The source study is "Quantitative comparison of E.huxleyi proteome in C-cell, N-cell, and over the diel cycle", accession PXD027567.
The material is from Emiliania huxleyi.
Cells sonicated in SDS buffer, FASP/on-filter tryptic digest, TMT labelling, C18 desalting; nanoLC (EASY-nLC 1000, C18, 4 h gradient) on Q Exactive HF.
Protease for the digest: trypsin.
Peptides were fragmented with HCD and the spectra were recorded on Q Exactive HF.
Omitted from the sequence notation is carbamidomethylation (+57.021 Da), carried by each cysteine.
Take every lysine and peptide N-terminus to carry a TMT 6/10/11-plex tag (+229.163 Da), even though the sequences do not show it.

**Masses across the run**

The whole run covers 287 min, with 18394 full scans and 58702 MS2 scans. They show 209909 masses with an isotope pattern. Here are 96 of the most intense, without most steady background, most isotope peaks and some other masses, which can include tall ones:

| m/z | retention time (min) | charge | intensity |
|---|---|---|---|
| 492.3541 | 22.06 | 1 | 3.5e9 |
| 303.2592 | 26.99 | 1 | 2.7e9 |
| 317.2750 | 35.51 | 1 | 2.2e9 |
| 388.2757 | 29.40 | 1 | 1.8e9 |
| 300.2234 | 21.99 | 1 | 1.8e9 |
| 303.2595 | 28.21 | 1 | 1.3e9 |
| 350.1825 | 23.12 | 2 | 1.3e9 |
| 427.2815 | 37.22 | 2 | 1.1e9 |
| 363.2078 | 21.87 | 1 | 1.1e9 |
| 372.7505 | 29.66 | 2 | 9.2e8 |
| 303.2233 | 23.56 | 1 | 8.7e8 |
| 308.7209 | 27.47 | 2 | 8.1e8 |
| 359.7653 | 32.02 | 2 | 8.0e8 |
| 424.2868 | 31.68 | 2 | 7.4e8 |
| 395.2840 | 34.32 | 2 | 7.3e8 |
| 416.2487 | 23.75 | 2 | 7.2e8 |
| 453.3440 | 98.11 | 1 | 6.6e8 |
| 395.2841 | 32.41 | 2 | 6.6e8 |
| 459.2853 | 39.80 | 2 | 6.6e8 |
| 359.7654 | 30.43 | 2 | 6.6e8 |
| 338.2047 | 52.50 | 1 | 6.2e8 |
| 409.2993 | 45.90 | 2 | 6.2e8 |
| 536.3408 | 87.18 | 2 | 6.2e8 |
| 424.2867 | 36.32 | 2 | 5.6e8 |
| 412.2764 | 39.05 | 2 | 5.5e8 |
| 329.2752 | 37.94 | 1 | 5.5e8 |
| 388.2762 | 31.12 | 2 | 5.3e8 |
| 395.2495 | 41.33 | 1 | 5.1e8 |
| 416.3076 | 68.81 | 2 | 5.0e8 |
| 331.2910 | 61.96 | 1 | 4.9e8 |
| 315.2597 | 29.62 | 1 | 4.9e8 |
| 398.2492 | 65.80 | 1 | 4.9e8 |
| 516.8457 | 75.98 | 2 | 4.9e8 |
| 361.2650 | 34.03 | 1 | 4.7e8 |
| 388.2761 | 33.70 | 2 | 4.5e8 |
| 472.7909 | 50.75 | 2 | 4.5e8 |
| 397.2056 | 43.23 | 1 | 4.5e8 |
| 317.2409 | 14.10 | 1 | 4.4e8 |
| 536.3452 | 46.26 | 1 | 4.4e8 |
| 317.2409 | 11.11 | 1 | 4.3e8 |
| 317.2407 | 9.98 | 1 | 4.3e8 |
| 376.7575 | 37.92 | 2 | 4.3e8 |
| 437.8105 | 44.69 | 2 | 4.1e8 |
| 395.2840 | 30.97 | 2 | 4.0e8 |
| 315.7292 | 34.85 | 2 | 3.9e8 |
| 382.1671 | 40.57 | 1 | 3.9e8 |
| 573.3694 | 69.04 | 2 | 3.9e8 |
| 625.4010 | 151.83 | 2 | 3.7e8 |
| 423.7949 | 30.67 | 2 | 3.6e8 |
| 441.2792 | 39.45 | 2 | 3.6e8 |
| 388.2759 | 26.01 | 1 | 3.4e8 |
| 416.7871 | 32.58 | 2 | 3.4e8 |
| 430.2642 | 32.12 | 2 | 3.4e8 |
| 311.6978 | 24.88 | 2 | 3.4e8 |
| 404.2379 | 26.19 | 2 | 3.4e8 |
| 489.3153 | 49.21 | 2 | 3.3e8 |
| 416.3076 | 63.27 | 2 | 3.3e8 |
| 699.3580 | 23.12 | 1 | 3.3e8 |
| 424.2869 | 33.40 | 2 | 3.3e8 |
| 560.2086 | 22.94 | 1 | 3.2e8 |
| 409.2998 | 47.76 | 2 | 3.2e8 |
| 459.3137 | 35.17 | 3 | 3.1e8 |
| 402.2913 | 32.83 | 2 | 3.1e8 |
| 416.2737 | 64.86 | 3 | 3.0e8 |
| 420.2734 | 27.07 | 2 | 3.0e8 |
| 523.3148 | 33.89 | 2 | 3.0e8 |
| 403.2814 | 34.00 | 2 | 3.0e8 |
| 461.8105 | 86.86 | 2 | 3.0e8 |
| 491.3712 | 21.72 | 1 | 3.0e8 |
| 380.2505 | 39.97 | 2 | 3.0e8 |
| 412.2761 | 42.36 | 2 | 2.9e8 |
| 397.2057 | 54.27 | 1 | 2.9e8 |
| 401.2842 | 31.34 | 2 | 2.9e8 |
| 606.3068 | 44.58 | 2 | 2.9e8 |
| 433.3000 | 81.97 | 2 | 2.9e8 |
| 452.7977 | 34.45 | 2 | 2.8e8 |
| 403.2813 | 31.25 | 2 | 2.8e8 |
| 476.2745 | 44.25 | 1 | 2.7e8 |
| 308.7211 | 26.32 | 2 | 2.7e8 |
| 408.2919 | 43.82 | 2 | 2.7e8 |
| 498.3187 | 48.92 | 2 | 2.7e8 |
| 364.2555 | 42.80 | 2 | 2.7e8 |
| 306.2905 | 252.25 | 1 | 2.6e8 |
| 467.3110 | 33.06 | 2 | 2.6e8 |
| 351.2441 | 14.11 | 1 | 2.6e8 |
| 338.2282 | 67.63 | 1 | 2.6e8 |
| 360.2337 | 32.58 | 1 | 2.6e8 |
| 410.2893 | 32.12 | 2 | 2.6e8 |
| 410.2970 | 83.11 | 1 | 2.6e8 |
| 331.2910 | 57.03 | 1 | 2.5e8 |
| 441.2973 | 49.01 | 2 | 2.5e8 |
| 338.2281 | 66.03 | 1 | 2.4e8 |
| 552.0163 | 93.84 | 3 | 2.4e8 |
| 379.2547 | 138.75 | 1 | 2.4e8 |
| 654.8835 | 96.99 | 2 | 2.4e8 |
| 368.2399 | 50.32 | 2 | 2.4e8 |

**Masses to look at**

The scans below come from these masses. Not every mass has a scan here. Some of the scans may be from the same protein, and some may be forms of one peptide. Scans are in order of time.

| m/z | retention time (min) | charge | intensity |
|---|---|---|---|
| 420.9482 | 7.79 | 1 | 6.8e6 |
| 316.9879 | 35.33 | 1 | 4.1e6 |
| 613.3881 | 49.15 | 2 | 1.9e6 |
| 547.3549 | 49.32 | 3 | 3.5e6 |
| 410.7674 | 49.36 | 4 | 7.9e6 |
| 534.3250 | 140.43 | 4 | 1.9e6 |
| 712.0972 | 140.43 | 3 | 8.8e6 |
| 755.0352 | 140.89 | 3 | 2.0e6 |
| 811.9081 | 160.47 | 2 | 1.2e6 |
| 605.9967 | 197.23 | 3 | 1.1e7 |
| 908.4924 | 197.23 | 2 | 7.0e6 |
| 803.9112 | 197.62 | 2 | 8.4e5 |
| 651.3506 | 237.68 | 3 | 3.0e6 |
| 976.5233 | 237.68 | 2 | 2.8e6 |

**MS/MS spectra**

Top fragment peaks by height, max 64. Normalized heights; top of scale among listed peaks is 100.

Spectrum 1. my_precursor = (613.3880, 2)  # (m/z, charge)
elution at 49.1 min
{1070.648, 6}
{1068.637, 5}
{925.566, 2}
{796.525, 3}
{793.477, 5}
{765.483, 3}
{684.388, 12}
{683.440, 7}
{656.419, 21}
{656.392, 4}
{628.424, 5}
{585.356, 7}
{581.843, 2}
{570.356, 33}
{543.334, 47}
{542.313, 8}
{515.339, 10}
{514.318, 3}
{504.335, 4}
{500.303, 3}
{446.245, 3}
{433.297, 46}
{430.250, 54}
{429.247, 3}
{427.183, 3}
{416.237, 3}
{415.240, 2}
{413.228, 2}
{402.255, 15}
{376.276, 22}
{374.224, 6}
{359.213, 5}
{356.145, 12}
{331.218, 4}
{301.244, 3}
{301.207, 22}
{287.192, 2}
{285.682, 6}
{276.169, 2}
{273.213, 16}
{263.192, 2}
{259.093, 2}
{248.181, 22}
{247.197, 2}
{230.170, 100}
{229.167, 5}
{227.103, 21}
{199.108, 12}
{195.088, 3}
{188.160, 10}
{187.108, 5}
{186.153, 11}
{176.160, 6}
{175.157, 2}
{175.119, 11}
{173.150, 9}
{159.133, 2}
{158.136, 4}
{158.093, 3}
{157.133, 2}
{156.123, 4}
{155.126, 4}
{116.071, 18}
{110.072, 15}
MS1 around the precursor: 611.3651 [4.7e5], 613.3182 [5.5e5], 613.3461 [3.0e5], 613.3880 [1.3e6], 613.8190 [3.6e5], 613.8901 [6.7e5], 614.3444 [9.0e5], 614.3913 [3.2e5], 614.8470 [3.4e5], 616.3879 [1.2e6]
Fragment matches:
| m/z | ion |
|---|---|
| 376.276 | y1 +K |
| 433.297 | y2 +G |
| 570.356 | y3 +H |
| 683.440 | y4 +I |
| 796.525 | y5 +L |
| 925.566 | y6 +E |
| 301.207 | b1 +A |
| 430.250 | b2 +E |
| 543.334 | b3 +L |
| 656.419 | b4 +I |
| 793.477 | b5 +H |
| 273.213 | a1 |
| 402.255 | a2 |
| 515.339 | a3 |
| 628.424 | a4 |
| 765.483 | a5 |
| 195.088 | int(HG) |
| 110.072 | imm H |
| 230.170 | intact tag |
Candidate peptides:
1. AELIHGK: almost certain, 99%
Protein: 60S acidic ribosomal protein P0 (EMIHUDRAFT_456254, R1D864)

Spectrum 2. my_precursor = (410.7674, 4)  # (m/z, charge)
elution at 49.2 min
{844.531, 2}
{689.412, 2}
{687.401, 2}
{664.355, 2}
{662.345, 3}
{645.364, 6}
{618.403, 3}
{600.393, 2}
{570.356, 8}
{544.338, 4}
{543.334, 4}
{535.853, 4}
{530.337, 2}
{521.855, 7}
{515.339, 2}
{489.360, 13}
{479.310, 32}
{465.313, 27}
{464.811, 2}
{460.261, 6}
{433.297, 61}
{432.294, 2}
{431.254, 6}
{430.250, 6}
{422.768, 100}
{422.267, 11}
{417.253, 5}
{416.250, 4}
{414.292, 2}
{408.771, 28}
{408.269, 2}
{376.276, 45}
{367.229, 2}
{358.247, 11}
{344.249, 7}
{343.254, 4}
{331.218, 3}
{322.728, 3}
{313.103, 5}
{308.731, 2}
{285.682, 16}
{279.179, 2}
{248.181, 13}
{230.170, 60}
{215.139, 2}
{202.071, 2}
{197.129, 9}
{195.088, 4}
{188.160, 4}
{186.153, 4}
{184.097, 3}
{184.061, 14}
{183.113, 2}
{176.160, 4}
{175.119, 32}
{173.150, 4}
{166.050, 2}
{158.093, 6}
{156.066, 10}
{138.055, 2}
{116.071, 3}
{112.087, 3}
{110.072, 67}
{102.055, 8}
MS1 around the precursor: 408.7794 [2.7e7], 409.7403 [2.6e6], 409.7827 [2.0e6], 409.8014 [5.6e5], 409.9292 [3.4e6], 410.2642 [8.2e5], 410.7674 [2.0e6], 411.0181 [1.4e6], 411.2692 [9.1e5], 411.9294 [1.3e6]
Against scan 1, this peptide measures about 414.28 Da heavier. Shared peaks include scan 1's y1, y2 and y3. Shifted by that mass: that scan's b2 to 844.531 (b4 here).
Fragment matches:
| m/z | ion |
|---|---|
| 376.276 | y1 +K |
| 433.297 | y2 +G |
| 570.356 | y3 +H |
| 285.682 | y3 2+ |
| 322.728 | b2 2+ +GK |
| 358.247 | b3 2+ +A |
| 844.531 | b4 +E |
| 422.768 | b4 2+ |
| 479.310 | b5 2+ +L |
| 535.853 | b6 2+ +I |
| 422.267 | b8 3+ +HG |
| 195.088 | int(HG) |
| 102.055 | imm E |
| 110.072 | imm H |
| 230.170 | intact tag |
Candidate peptides:
1. GKAELIHGK: almost certain, 99%
Protein: 60S acidic ribosomal protein P0 (EMIHUDRAFT_456254, R1D864)

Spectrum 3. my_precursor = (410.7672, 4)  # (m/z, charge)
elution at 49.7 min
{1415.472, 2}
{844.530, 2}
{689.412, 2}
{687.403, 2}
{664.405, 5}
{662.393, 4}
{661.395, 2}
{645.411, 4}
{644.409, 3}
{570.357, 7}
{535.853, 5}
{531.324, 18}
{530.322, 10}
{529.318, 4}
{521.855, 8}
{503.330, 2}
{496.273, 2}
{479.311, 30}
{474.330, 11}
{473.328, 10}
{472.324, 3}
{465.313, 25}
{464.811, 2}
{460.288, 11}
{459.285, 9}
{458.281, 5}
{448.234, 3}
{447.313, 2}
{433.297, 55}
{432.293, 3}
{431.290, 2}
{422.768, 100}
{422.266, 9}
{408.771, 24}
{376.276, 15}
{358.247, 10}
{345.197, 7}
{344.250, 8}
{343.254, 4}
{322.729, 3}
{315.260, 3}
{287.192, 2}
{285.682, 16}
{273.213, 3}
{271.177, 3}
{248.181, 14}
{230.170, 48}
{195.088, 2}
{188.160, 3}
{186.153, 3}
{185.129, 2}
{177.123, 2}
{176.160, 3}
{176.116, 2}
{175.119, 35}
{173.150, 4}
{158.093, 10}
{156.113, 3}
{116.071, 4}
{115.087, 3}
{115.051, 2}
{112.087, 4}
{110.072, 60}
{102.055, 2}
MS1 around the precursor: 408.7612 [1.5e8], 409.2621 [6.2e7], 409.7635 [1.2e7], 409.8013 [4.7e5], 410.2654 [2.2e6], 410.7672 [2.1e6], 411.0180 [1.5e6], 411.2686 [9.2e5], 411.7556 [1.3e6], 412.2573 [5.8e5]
Same precursor as scan 2. The peaks in common include scan 2's b4 2+, b5 2+, b6 2+, b8 3+, y1, y2, y3 and y3 2+.
Fragment matches:
| m/z | ion |
|---|---|
| 376.276 | y1 +K |
| 433.297 | y2 +G |
| 570.357 | y3 +H |
| 285.682 | y3 2+ |
| 287.192 | b1 +G |
| 322.729 | b2 2+ +K |
| 358.247 | b3 2+ +A |
| 844.530 | b4 +E |
| 422.768 | b4 2+ |
| 479.311 | b5 2+ +L |
| 535.853 | b6 2+ +I |
| 422.266 | b8 3+ +HG |
| 195.088 | int(HG) |
| 102.055 | imm E |
| 110.072 | imm H |
| 230.170 | intact tag |
Candidate peptides:
1. GKAELIHGK: almost certain, 99%
Protein: 60S acidic ribosomal protein P0 (EMIHUDRAFT_456254, R1D864)

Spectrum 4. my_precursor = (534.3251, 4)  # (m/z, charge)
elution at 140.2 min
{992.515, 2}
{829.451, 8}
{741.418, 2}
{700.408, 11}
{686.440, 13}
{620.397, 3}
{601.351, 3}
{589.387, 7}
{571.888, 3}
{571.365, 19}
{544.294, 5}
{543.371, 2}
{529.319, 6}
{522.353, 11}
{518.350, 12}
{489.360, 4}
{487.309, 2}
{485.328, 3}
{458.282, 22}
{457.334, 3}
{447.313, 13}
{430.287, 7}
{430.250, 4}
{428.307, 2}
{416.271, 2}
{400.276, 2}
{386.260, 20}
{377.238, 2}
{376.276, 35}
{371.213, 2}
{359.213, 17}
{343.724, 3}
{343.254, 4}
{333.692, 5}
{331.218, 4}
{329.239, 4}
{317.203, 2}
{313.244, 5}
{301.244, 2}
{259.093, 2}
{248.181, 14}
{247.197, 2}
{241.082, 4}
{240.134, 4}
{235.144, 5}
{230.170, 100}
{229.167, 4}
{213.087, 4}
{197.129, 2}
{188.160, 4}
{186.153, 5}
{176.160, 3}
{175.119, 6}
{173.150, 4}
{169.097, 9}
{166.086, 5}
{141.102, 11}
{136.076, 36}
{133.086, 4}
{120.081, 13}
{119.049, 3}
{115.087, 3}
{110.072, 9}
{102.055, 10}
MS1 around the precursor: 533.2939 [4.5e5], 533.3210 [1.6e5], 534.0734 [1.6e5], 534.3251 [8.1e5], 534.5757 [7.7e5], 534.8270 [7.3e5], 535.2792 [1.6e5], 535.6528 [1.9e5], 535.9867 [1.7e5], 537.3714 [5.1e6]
Fragment matches:
| m/z | ion |
|---|---|
| 376.276 | y1 +K |
| 447.313 | y2 +A |
| 518.350 | y3 +A |
| 589.387 | y4 +A |
| 686.440 | y5 +P |
| 343.724 | y5 2+ |
| 522.353 | y6 2+ +K |
| 571.888 | y7 2+ +V |
| 359.213 | b1 +E |
| 458.282 | b2 +V |
| 571.365 | b3 +L |
| 700.408 | b4 +E |
| 829.451 | b5 +E |
| 992.515 | b6 +Y |
| 331.218 | a1 |
| 430.287 | a2 |
| 543.371 | a3 |
| 141.102 | int(PA-CO) |
| 169.097 | int(PA) |
| 240.134 | int(PAA) |
| 241.082 | int(EE-H2O) |
| 259.093 | int(EE) |
| 457.334 | int(VK) |
| 620.397 | int(YVK) |
| 102.055 | imm E |
| 136.076 | imm Y |
| 230.170 | intact tag |
Candidate peptides:
1. EVLEEYVKPAAAK: almost certain, 99%
Protein: 60S acidic ribosomal protein P0 (EMIHUDRAFT_456254, R1D864)

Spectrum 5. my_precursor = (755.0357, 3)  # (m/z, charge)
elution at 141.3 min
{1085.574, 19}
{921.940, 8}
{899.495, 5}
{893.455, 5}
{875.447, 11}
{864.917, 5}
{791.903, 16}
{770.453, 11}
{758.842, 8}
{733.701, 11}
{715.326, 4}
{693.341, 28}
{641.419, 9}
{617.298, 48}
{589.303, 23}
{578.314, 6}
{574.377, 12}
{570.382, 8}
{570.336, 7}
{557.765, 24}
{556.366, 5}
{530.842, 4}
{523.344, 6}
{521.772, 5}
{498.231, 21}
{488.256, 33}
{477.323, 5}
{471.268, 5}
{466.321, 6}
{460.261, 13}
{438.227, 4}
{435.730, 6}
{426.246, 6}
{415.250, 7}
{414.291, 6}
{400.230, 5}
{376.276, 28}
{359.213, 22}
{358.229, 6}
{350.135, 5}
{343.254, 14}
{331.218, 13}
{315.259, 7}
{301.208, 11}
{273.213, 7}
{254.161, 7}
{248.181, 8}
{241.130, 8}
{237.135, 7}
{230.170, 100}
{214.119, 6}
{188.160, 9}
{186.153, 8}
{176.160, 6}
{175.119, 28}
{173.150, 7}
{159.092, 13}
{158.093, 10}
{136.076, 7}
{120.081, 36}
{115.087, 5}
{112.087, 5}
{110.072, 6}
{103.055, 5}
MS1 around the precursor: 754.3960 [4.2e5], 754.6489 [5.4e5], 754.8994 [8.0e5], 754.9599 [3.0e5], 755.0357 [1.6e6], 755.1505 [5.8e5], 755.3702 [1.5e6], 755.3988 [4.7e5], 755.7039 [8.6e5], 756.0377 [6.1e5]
Fragment matches:
| m/z | ion |
|---|---|
| 175.119 | y1 +R |
| 359.213 | b1 +E |
| 488.256 | b2 +E |
| 617.298 | b3 +E |
| 435.730 | b5 2+ +PR |
| 557.765 | b7 2+ +ED |
| 715.326 | b9 2+ +WE |
| 758.842 | b10 2+ +S |
| 864.917 | b12 2+ +IV |
| 921.940 | b13 2+ +N |
| 158.093 | y1-NH3 |
| 471.268 | y4-CH4SO |
| 570.336 | y5-CH4SO |
| 770.453 | y7-CH4SO |
| 899.495 | y8-CH4SO |
| 1085.574 | y9-CH4SO |
| 331.218 | a1 |
| 460.261 | a2 |
| 589.303 | a3 |
| 733.701 | precursor-CH4SO 3+ |
| 498.231 | int(PRED) |
| 112.087 | imm R-NH3 |
| 159.092 | imm W |
| 230.170 | intact tag |
Candidate peptides:
1. EEEPREDWESIVNVM[Oxidation]R: almost certain, 99%
Protein: 60S acidic ribosomal protein P0 (EMIHUDRAFT_456254, R1D864)

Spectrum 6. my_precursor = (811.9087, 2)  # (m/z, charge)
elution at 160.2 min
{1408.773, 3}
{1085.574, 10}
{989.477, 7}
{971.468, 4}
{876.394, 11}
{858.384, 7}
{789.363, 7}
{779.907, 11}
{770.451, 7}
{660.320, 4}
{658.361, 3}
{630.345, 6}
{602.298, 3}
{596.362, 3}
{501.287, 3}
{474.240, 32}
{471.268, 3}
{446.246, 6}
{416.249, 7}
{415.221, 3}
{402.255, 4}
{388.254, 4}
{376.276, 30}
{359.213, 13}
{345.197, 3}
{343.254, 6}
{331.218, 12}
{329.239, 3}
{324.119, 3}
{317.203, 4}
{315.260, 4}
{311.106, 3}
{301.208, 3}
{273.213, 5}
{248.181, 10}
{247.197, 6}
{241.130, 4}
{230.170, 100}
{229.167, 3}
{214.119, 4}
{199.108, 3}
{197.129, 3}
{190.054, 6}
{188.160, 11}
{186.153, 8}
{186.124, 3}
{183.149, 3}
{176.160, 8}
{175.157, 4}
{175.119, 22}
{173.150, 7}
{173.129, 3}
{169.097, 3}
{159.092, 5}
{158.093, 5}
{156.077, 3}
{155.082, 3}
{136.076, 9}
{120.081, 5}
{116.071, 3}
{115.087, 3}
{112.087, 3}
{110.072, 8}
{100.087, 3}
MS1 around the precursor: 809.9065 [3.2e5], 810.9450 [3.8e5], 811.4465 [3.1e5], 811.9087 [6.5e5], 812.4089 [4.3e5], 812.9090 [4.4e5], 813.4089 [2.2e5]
Fragment matches:
| m/z | ion |
|---|---|
| 175.119 | y1 +R |
| 359.213 | b1 +E |
| 474.240 | b2 +D |
| 660.320 | b3 +W |
| 789.363 | b4 +E |
| 876.394 | b5 +S |
| 989.477 | b6 +I |
| 158.093 | y1-NH3 |
| 471.268 | y4-CH4SO |
| 770.451 | y7-CH4SO |
| 1085.574 | y9-CH4SO |
| 858.384 | b5-H2O |
| 971.468 | b6-H2O |
| 331.218 | a1 |
| 446.246 | a2 |
| 779.907 | precursor-CH4SO 2+ |
| 112.087 | imm R-NH3 |
| 159.092 | imm W |
| 230.170 | intact tag |
Candidate peptides:
1. EDWESIVNVM[Oxidation]R: highly likely, 90%
Protein: 60S acidic ribosomal protein P0 (EMIHUDRAFT_456254, R1D864)

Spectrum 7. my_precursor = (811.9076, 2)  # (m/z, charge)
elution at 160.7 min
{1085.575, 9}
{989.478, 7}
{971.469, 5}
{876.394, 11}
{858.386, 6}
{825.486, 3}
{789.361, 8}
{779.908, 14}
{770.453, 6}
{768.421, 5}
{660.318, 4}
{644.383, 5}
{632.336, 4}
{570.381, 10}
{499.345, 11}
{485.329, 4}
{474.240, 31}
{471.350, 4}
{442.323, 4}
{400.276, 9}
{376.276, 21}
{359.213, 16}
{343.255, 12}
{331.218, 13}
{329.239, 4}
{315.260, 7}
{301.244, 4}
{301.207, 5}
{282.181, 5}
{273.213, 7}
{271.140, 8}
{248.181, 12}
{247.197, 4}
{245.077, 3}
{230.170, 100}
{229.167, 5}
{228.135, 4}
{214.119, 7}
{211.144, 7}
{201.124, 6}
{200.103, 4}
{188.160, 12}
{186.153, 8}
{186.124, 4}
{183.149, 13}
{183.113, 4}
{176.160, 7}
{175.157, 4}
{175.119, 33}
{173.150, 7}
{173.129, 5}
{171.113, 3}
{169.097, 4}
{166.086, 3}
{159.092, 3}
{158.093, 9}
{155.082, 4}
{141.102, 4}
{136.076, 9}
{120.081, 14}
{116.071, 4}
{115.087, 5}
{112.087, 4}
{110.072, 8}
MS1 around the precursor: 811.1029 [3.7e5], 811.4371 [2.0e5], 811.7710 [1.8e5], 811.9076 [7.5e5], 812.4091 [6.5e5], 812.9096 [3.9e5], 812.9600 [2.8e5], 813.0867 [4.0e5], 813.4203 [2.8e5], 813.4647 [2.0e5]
Same precursor as scan 6. Recurring here: scan 6's b1, b2, b3, b4, b5, b6 and y1.
Fragment matches:
| m/z | ion |
|---|---|
| 175.119 | y1 +R |
| 359.213 | b1 +E |
| 474.240 | b2 +D |
| 660.318 | b3 +W |
| 789.361 | b4 +E |
| 876.394 | b5 +S |
| 989.478 | b6 +I |
| 158.093 | y1-NH3 |
| 770.453 | y7-CH4SO |
| 1085.575 | y9-CH4SO |
| 858.386 | b5-H2O |
| 971.469 | b6-H2O |
| 331.218 | a1 |
| 779.908 | precursor-CH4SO 2+ |
| 112.087 | imm R-NH3 |
| 159.092 | imm W |
| 230.170 | intact tag |
Candidate peptides:
1. EDWESIVNVM[Oxidation]R: highly likely, 90%
Protein: 60S acidic ribosomal protein P0 (EMIHUDRAFT_456254, R1D864)

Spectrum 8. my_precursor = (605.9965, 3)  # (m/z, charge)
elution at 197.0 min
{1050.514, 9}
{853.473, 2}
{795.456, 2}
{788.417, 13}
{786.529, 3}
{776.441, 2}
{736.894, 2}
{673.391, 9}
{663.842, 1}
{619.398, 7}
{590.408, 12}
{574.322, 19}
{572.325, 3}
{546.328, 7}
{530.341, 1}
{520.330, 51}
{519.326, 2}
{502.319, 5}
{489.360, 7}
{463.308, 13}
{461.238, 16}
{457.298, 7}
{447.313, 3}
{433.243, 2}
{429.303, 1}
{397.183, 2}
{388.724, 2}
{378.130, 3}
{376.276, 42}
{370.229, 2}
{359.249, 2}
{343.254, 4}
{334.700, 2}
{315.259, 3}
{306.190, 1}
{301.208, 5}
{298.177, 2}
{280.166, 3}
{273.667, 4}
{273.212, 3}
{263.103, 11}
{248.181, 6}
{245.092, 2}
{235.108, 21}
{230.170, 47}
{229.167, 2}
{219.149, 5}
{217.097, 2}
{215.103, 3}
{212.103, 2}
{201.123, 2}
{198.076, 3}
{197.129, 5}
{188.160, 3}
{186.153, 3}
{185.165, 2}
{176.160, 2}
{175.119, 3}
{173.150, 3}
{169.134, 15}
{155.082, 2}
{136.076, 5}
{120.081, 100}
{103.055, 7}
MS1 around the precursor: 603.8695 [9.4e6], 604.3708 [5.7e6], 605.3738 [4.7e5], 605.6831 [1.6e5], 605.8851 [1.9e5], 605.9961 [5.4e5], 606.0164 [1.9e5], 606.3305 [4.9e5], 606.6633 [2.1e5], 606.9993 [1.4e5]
Fragment matches:
| m/z | ion |
|---|---|
| 376.276 | y1 +K |
| 463.308 | y2 +S |
| 520.330 | y3 +G |
| 619.398 | y4 +V |
| 301.208 | b1 +A |
| 461.238 | b2 +C |
| 574.322 | b3 +I |
| 673.391 | b4 +V |
| 788.417 | b5 +D |
| 1050.514 | b7 +FD |
| 359.249 | y1-NH3 |
| 502.319 | y3-H2O |
| 273.212 | a1 |
| 433.243 | a2 |
| 546.328 | a3 |
| 215.103 | int(VD) |
| 235.108 | int(DF-CO) |
| 263.103 | int(DF) |
| 378.130 | int(DFD) |
| 120.081 | imm F |
| 230.170 | intact tag |
Candidate peptides:
1. ACIVDFDFVGSK: almost certain, 99%
Protein: 60S acidic ribosomal protein P0 (EMIHUDRAFT_456254, R1D864)

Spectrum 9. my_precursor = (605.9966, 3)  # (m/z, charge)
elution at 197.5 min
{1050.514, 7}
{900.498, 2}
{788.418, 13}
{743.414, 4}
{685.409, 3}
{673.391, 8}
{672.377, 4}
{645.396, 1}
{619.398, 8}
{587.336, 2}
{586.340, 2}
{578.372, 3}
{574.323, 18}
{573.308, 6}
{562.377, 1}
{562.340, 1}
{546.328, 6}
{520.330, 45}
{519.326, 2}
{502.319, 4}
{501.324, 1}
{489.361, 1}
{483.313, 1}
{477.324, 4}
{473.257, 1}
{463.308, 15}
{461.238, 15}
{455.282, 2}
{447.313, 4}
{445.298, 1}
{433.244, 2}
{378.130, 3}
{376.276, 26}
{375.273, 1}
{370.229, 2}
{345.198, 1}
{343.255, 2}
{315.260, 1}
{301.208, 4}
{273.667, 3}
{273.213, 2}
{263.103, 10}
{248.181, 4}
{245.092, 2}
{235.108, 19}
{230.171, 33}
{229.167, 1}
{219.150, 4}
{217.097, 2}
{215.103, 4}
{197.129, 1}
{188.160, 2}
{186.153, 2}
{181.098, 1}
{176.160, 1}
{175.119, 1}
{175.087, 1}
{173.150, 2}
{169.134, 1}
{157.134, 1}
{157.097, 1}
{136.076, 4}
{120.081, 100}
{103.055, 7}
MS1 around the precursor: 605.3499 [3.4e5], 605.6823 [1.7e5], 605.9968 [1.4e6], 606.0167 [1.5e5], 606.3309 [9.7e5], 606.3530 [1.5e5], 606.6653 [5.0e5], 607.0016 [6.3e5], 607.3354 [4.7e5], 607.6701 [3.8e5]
The same precursor as scan 8. Shared peaks include that scan's b3, b4, b5, b7, y1, y2, y3 and y4.
Fragment matches:
| m/z | ion |
|---|---|
| 376.276 | y1 +K |
| 463.308 | y2 +S |
| 520.330 | y3 +G |
| 619.398 | y4 +V |
| 301.208 | b1 +A |
| 461.238 | b2 +C |
| 574.323 | b3 +I |
| 673.391 | b4 +V |
| 788.418 | b5 +D |
| 1050.514 | b7 +FD |
| 445.298 | y2-H2O |
| 502.319 | y3-H2O |
| 273.213 | a1 |
| 433.244 | a2 |
| 546.328 | a3 |
| 645.396 | a4 |
| 157.097 | int(VG) |
| 215.103 | int(VD) |
| 235.108 | int(DF-CO) |
| 263.103 | int(DF) |
| 378.130 | int(DFD) |
| 120.081 | imm F |
| 230.171 | intact tag |
Candidate peptides:
1. ACIVDFDFVGSK: almost certain, 99%
Protein: 60S acidic ribosomal protein P0 (EMIHUDRAFT_456254, R1D864)

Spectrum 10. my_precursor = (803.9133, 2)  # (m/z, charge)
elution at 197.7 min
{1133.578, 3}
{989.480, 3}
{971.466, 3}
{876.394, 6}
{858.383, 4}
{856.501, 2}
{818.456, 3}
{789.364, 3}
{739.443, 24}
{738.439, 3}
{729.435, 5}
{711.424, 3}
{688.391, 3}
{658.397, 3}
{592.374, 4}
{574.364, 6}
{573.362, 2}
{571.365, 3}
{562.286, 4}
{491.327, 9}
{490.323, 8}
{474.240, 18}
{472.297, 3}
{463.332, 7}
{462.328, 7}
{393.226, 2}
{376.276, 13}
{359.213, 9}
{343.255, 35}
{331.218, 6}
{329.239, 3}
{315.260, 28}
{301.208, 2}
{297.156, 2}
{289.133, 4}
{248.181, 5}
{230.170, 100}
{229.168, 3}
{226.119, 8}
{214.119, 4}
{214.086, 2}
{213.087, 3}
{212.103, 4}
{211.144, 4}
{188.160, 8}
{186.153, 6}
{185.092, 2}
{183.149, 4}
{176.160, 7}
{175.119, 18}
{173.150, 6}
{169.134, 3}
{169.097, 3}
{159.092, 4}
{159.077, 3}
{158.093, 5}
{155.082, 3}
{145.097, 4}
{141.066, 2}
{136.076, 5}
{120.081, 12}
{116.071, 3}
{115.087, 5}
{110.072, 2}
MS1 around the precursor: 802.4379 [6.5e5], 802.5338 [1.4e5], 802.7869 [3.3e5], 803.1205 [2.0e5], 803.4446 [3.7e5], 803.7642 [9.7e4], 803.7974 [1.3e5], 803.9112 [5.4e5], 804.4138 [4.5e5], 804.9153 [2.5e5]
Against scan 7, the neutral mass is about 15.99 Da lighter. Recurring here: scan 7's b1, b2, b4, b5, b6 and y1.
Fragment matches:
| m/z | ion |
|---|---|
| 175.119 | y1 +R |
| 818.456 | y7 |
| 1133.578 | y9 +WE |
| 359.213 | b1 +E |
| 474.240 | b2 +D |
| 789.364 | b4 +WE |
| 876.394 | b5 +S |
| 989.480 | b6 +I |
| 158.093 | y1-NH3 |
| 289.133 | y2-NH3 |
| 858.383 | b5-H2O |
| 971.466 | b6-H2O |
| 331.218 | a1 |
| 159.092 | imm W |
| 230.170 | intact tag |
Candidate peptides:
1. EDWESIVNVMR: more likely than not, 75%
2. none of these: less likely, 25%
Protein: 60S acidic ribosomal protein P0 (EMIHUDRAFT_456254, R1D864), if the peptide is right

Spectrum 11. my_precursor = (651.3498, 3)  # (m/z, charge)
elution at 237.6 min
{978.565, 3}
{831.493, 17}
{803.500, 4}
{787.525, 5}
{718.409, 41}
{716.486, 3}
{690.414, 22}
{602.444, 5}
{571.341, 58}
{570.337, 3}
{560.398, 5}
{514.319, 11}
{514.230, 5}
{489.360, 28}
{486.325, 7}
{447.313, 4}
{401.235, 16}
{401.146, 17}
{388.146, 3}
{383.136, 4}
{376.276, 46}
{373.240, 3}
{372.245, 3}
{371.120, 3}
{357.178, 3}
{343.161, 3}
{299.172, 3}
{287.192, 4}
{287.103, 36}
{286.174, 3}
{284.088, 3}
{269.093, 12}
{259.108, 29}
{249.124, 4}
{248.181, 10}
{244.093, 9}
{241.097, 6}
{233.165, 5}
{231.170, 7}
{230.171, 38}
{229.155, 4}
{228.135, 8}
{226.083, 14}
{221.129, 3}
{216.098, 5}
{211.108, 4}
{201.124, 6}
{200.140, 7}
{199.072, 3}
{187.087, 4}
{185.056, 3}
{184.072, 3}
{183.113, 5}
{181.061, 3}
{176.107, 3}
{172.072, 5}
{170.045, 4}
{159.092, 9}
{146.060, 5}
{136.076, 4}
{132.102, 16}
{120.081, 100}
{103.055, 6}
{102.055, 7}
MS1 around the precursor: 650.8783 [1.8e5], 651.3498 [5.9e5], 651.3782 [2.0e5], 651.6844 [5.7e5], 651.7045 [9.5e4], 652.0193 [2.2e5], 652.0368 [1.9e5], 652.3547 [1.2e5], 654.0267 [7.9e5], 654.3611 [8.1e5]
Fragment matches:
| m/z | ion |
|---|---|
| 132.102 | y1 +I |
| 231.170 | y2 +V |
| 287.192 | b1 +G |
| 401.235 | b2 +N |
| 514.319 | b3 +L |
| 571.341 | b4 +G |
| 718.409 | b5 +F |
| 831.493 | b6 +I |
| 978.565 | b7 +F |
| 373.240 | a2 |
| 486.325 | a3 |
| 690.414 | a5 |
| 803.500 | a6 |
| 343.161 | int(DIN) |
| 357.178 | int(INE) |
| 388.146 | int(TNGD) |
| 102.055 | imm E |
| 120.081 | imm F |
| 230.171 | intact tag |
Candidate peptides:
1. GNLGFIFTNGDINEVI: almost certain, 99%
Protein: 60S acidic ribosomal protein P0 (EMIHUDRAFT_456254, R1D864)

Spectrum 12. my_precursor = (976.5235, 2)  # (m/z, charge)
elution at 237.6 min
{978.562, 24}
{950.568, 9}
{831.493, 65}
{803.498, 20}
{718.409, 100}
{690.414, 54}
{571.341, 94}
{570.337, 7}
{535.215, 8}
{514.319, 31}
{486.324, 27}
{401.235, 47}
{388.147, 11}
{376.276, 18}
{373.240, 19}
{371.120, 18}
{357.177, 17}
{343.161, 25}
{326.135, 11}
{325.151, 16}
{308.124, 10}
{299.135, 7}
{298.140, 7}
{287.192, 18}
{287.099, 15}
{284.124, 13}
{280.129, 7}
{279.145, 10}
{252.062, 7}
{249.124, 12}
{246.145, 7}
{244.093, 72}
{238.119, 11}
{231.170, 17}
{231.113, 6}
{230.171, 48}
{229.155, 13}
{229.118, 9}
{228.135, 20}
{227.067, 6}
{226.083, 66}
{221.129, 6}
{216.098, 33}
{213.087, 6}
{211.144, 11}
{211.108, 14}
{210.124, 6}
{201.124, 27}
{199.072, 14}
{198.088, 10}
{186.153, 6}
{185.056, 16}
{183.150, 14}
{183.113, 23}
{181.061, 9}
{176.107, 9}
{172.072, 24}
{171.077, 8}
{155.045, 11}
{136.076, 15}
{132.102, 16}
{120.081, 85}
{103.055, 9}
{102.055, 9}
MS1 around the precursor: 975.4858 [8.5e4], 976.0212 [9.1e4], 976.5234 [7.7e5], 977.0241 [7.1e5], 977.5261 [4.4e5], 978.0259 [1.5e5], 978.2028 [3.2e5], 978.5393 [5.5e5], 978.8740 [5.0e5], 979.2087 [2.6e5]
The same neutral mass as scan 11, in a different charge state and at about the same time. Recurring here: scan 11's b2, b3, b4, b5, b6, b7, y1 and y2.
Fragment matches:
| m/z | ion |
|---|---|
| 132.102 | y1 +I |
| 231.170 | y2 +V |
| 287.192 | b1 +G |
| 401.235 | b2 +N |
| 514.319 | b3 +L |
| 571.341 | b4 +G |
| 718.409 | b5 +F |
| 831.493 | b6 +I |
| 978.562 | b7 +F |
| 373.240 | a2 |
| 486.324 | a3 |
| 690.414 | a5 |
| 803.498 | a6 |
| 950.568 | a7 |
| 287.099 | int(NGD) |
| 343.161 | int(DIN) |
| 357.177 | int(INE) |
| 388.147 | int(TNGD) |
| 102.055 | imm E |
| 120.081 | imm F |
| 230.171 | intact tag |
Candidate peptides:
1. GNLGFIFTNGDINEVI: almost certain, 99%
Protein: 60S acidic ribosomal protein P0 (EMIHUDRAFT_456254, R1D864)

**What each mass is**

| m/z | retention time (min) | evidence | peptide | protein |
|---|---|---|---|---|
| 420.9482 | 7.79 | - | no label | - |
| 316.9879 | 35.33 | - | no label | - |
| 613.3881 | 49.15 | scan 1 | AELIHGK | 60S acidic ribosomal protein P0 (R1D864) |
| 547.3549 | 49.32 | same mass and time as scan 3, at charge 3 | GKAELIHGK | 60S acidic ribosomal protein P0 (R1D864) |
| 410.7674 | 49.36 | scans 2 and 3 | GKAELIHGK | 60S acidic ribosomal protein P0 (R1D864) |
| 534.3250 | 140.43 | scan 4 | EVLEEYVKPAAAK | 60S acidic ribosomal protein P0 (R1D864) |
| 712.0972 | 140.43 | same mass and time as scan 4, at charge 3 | EVLEEYVKPAAAK | 60S acidic ribosomal protein P0 (R1D864) |
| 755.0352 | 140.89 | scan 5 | EEEPREDWESIVNVM[Oxidation]R | 60S acidic ribosomal protein P0 (R1D864) |
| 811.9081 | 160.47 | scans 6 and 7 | EDWESIVNVM[Oxidation]R | 60S acidic ribosomal protein P0 (R1D864) |
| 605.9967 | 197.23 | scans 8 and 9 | ACIVDFDFVGSK | 60S acidic ribosomal protein P0 (R1D864) |
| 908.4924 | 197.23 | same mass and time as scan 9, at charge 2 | ACIVDFDFVGSK | 60S acidic ribosomal protein P0 (R1D864) |
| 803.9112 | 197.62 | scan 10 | EDWESIVNVMR (uncertain) | 60S acidic ribosomal protein P0 (R1D864), if the peptide is right |
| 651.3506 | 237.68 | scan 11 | GNLGFIFTNGDINEVI | 60S acidic ribosomal protein P0 (R1D864) |
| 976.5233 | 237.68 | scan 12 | GNLGFIFTNGDINEVI | 60S acidic ribosomal protein P0 (R1D864) |

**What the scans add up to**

- Scans 1, 2, 3, 4, 5, 6, 7, 8, 9, 11 and 12: 7 peptides of 60S acidic ribosomal protein P0 (EMIHUDRAFT_456254, R1D864). These scans cover residues 24-35, 46-54 and 69-113 of its 317 residues. Scan 10 may belong here too.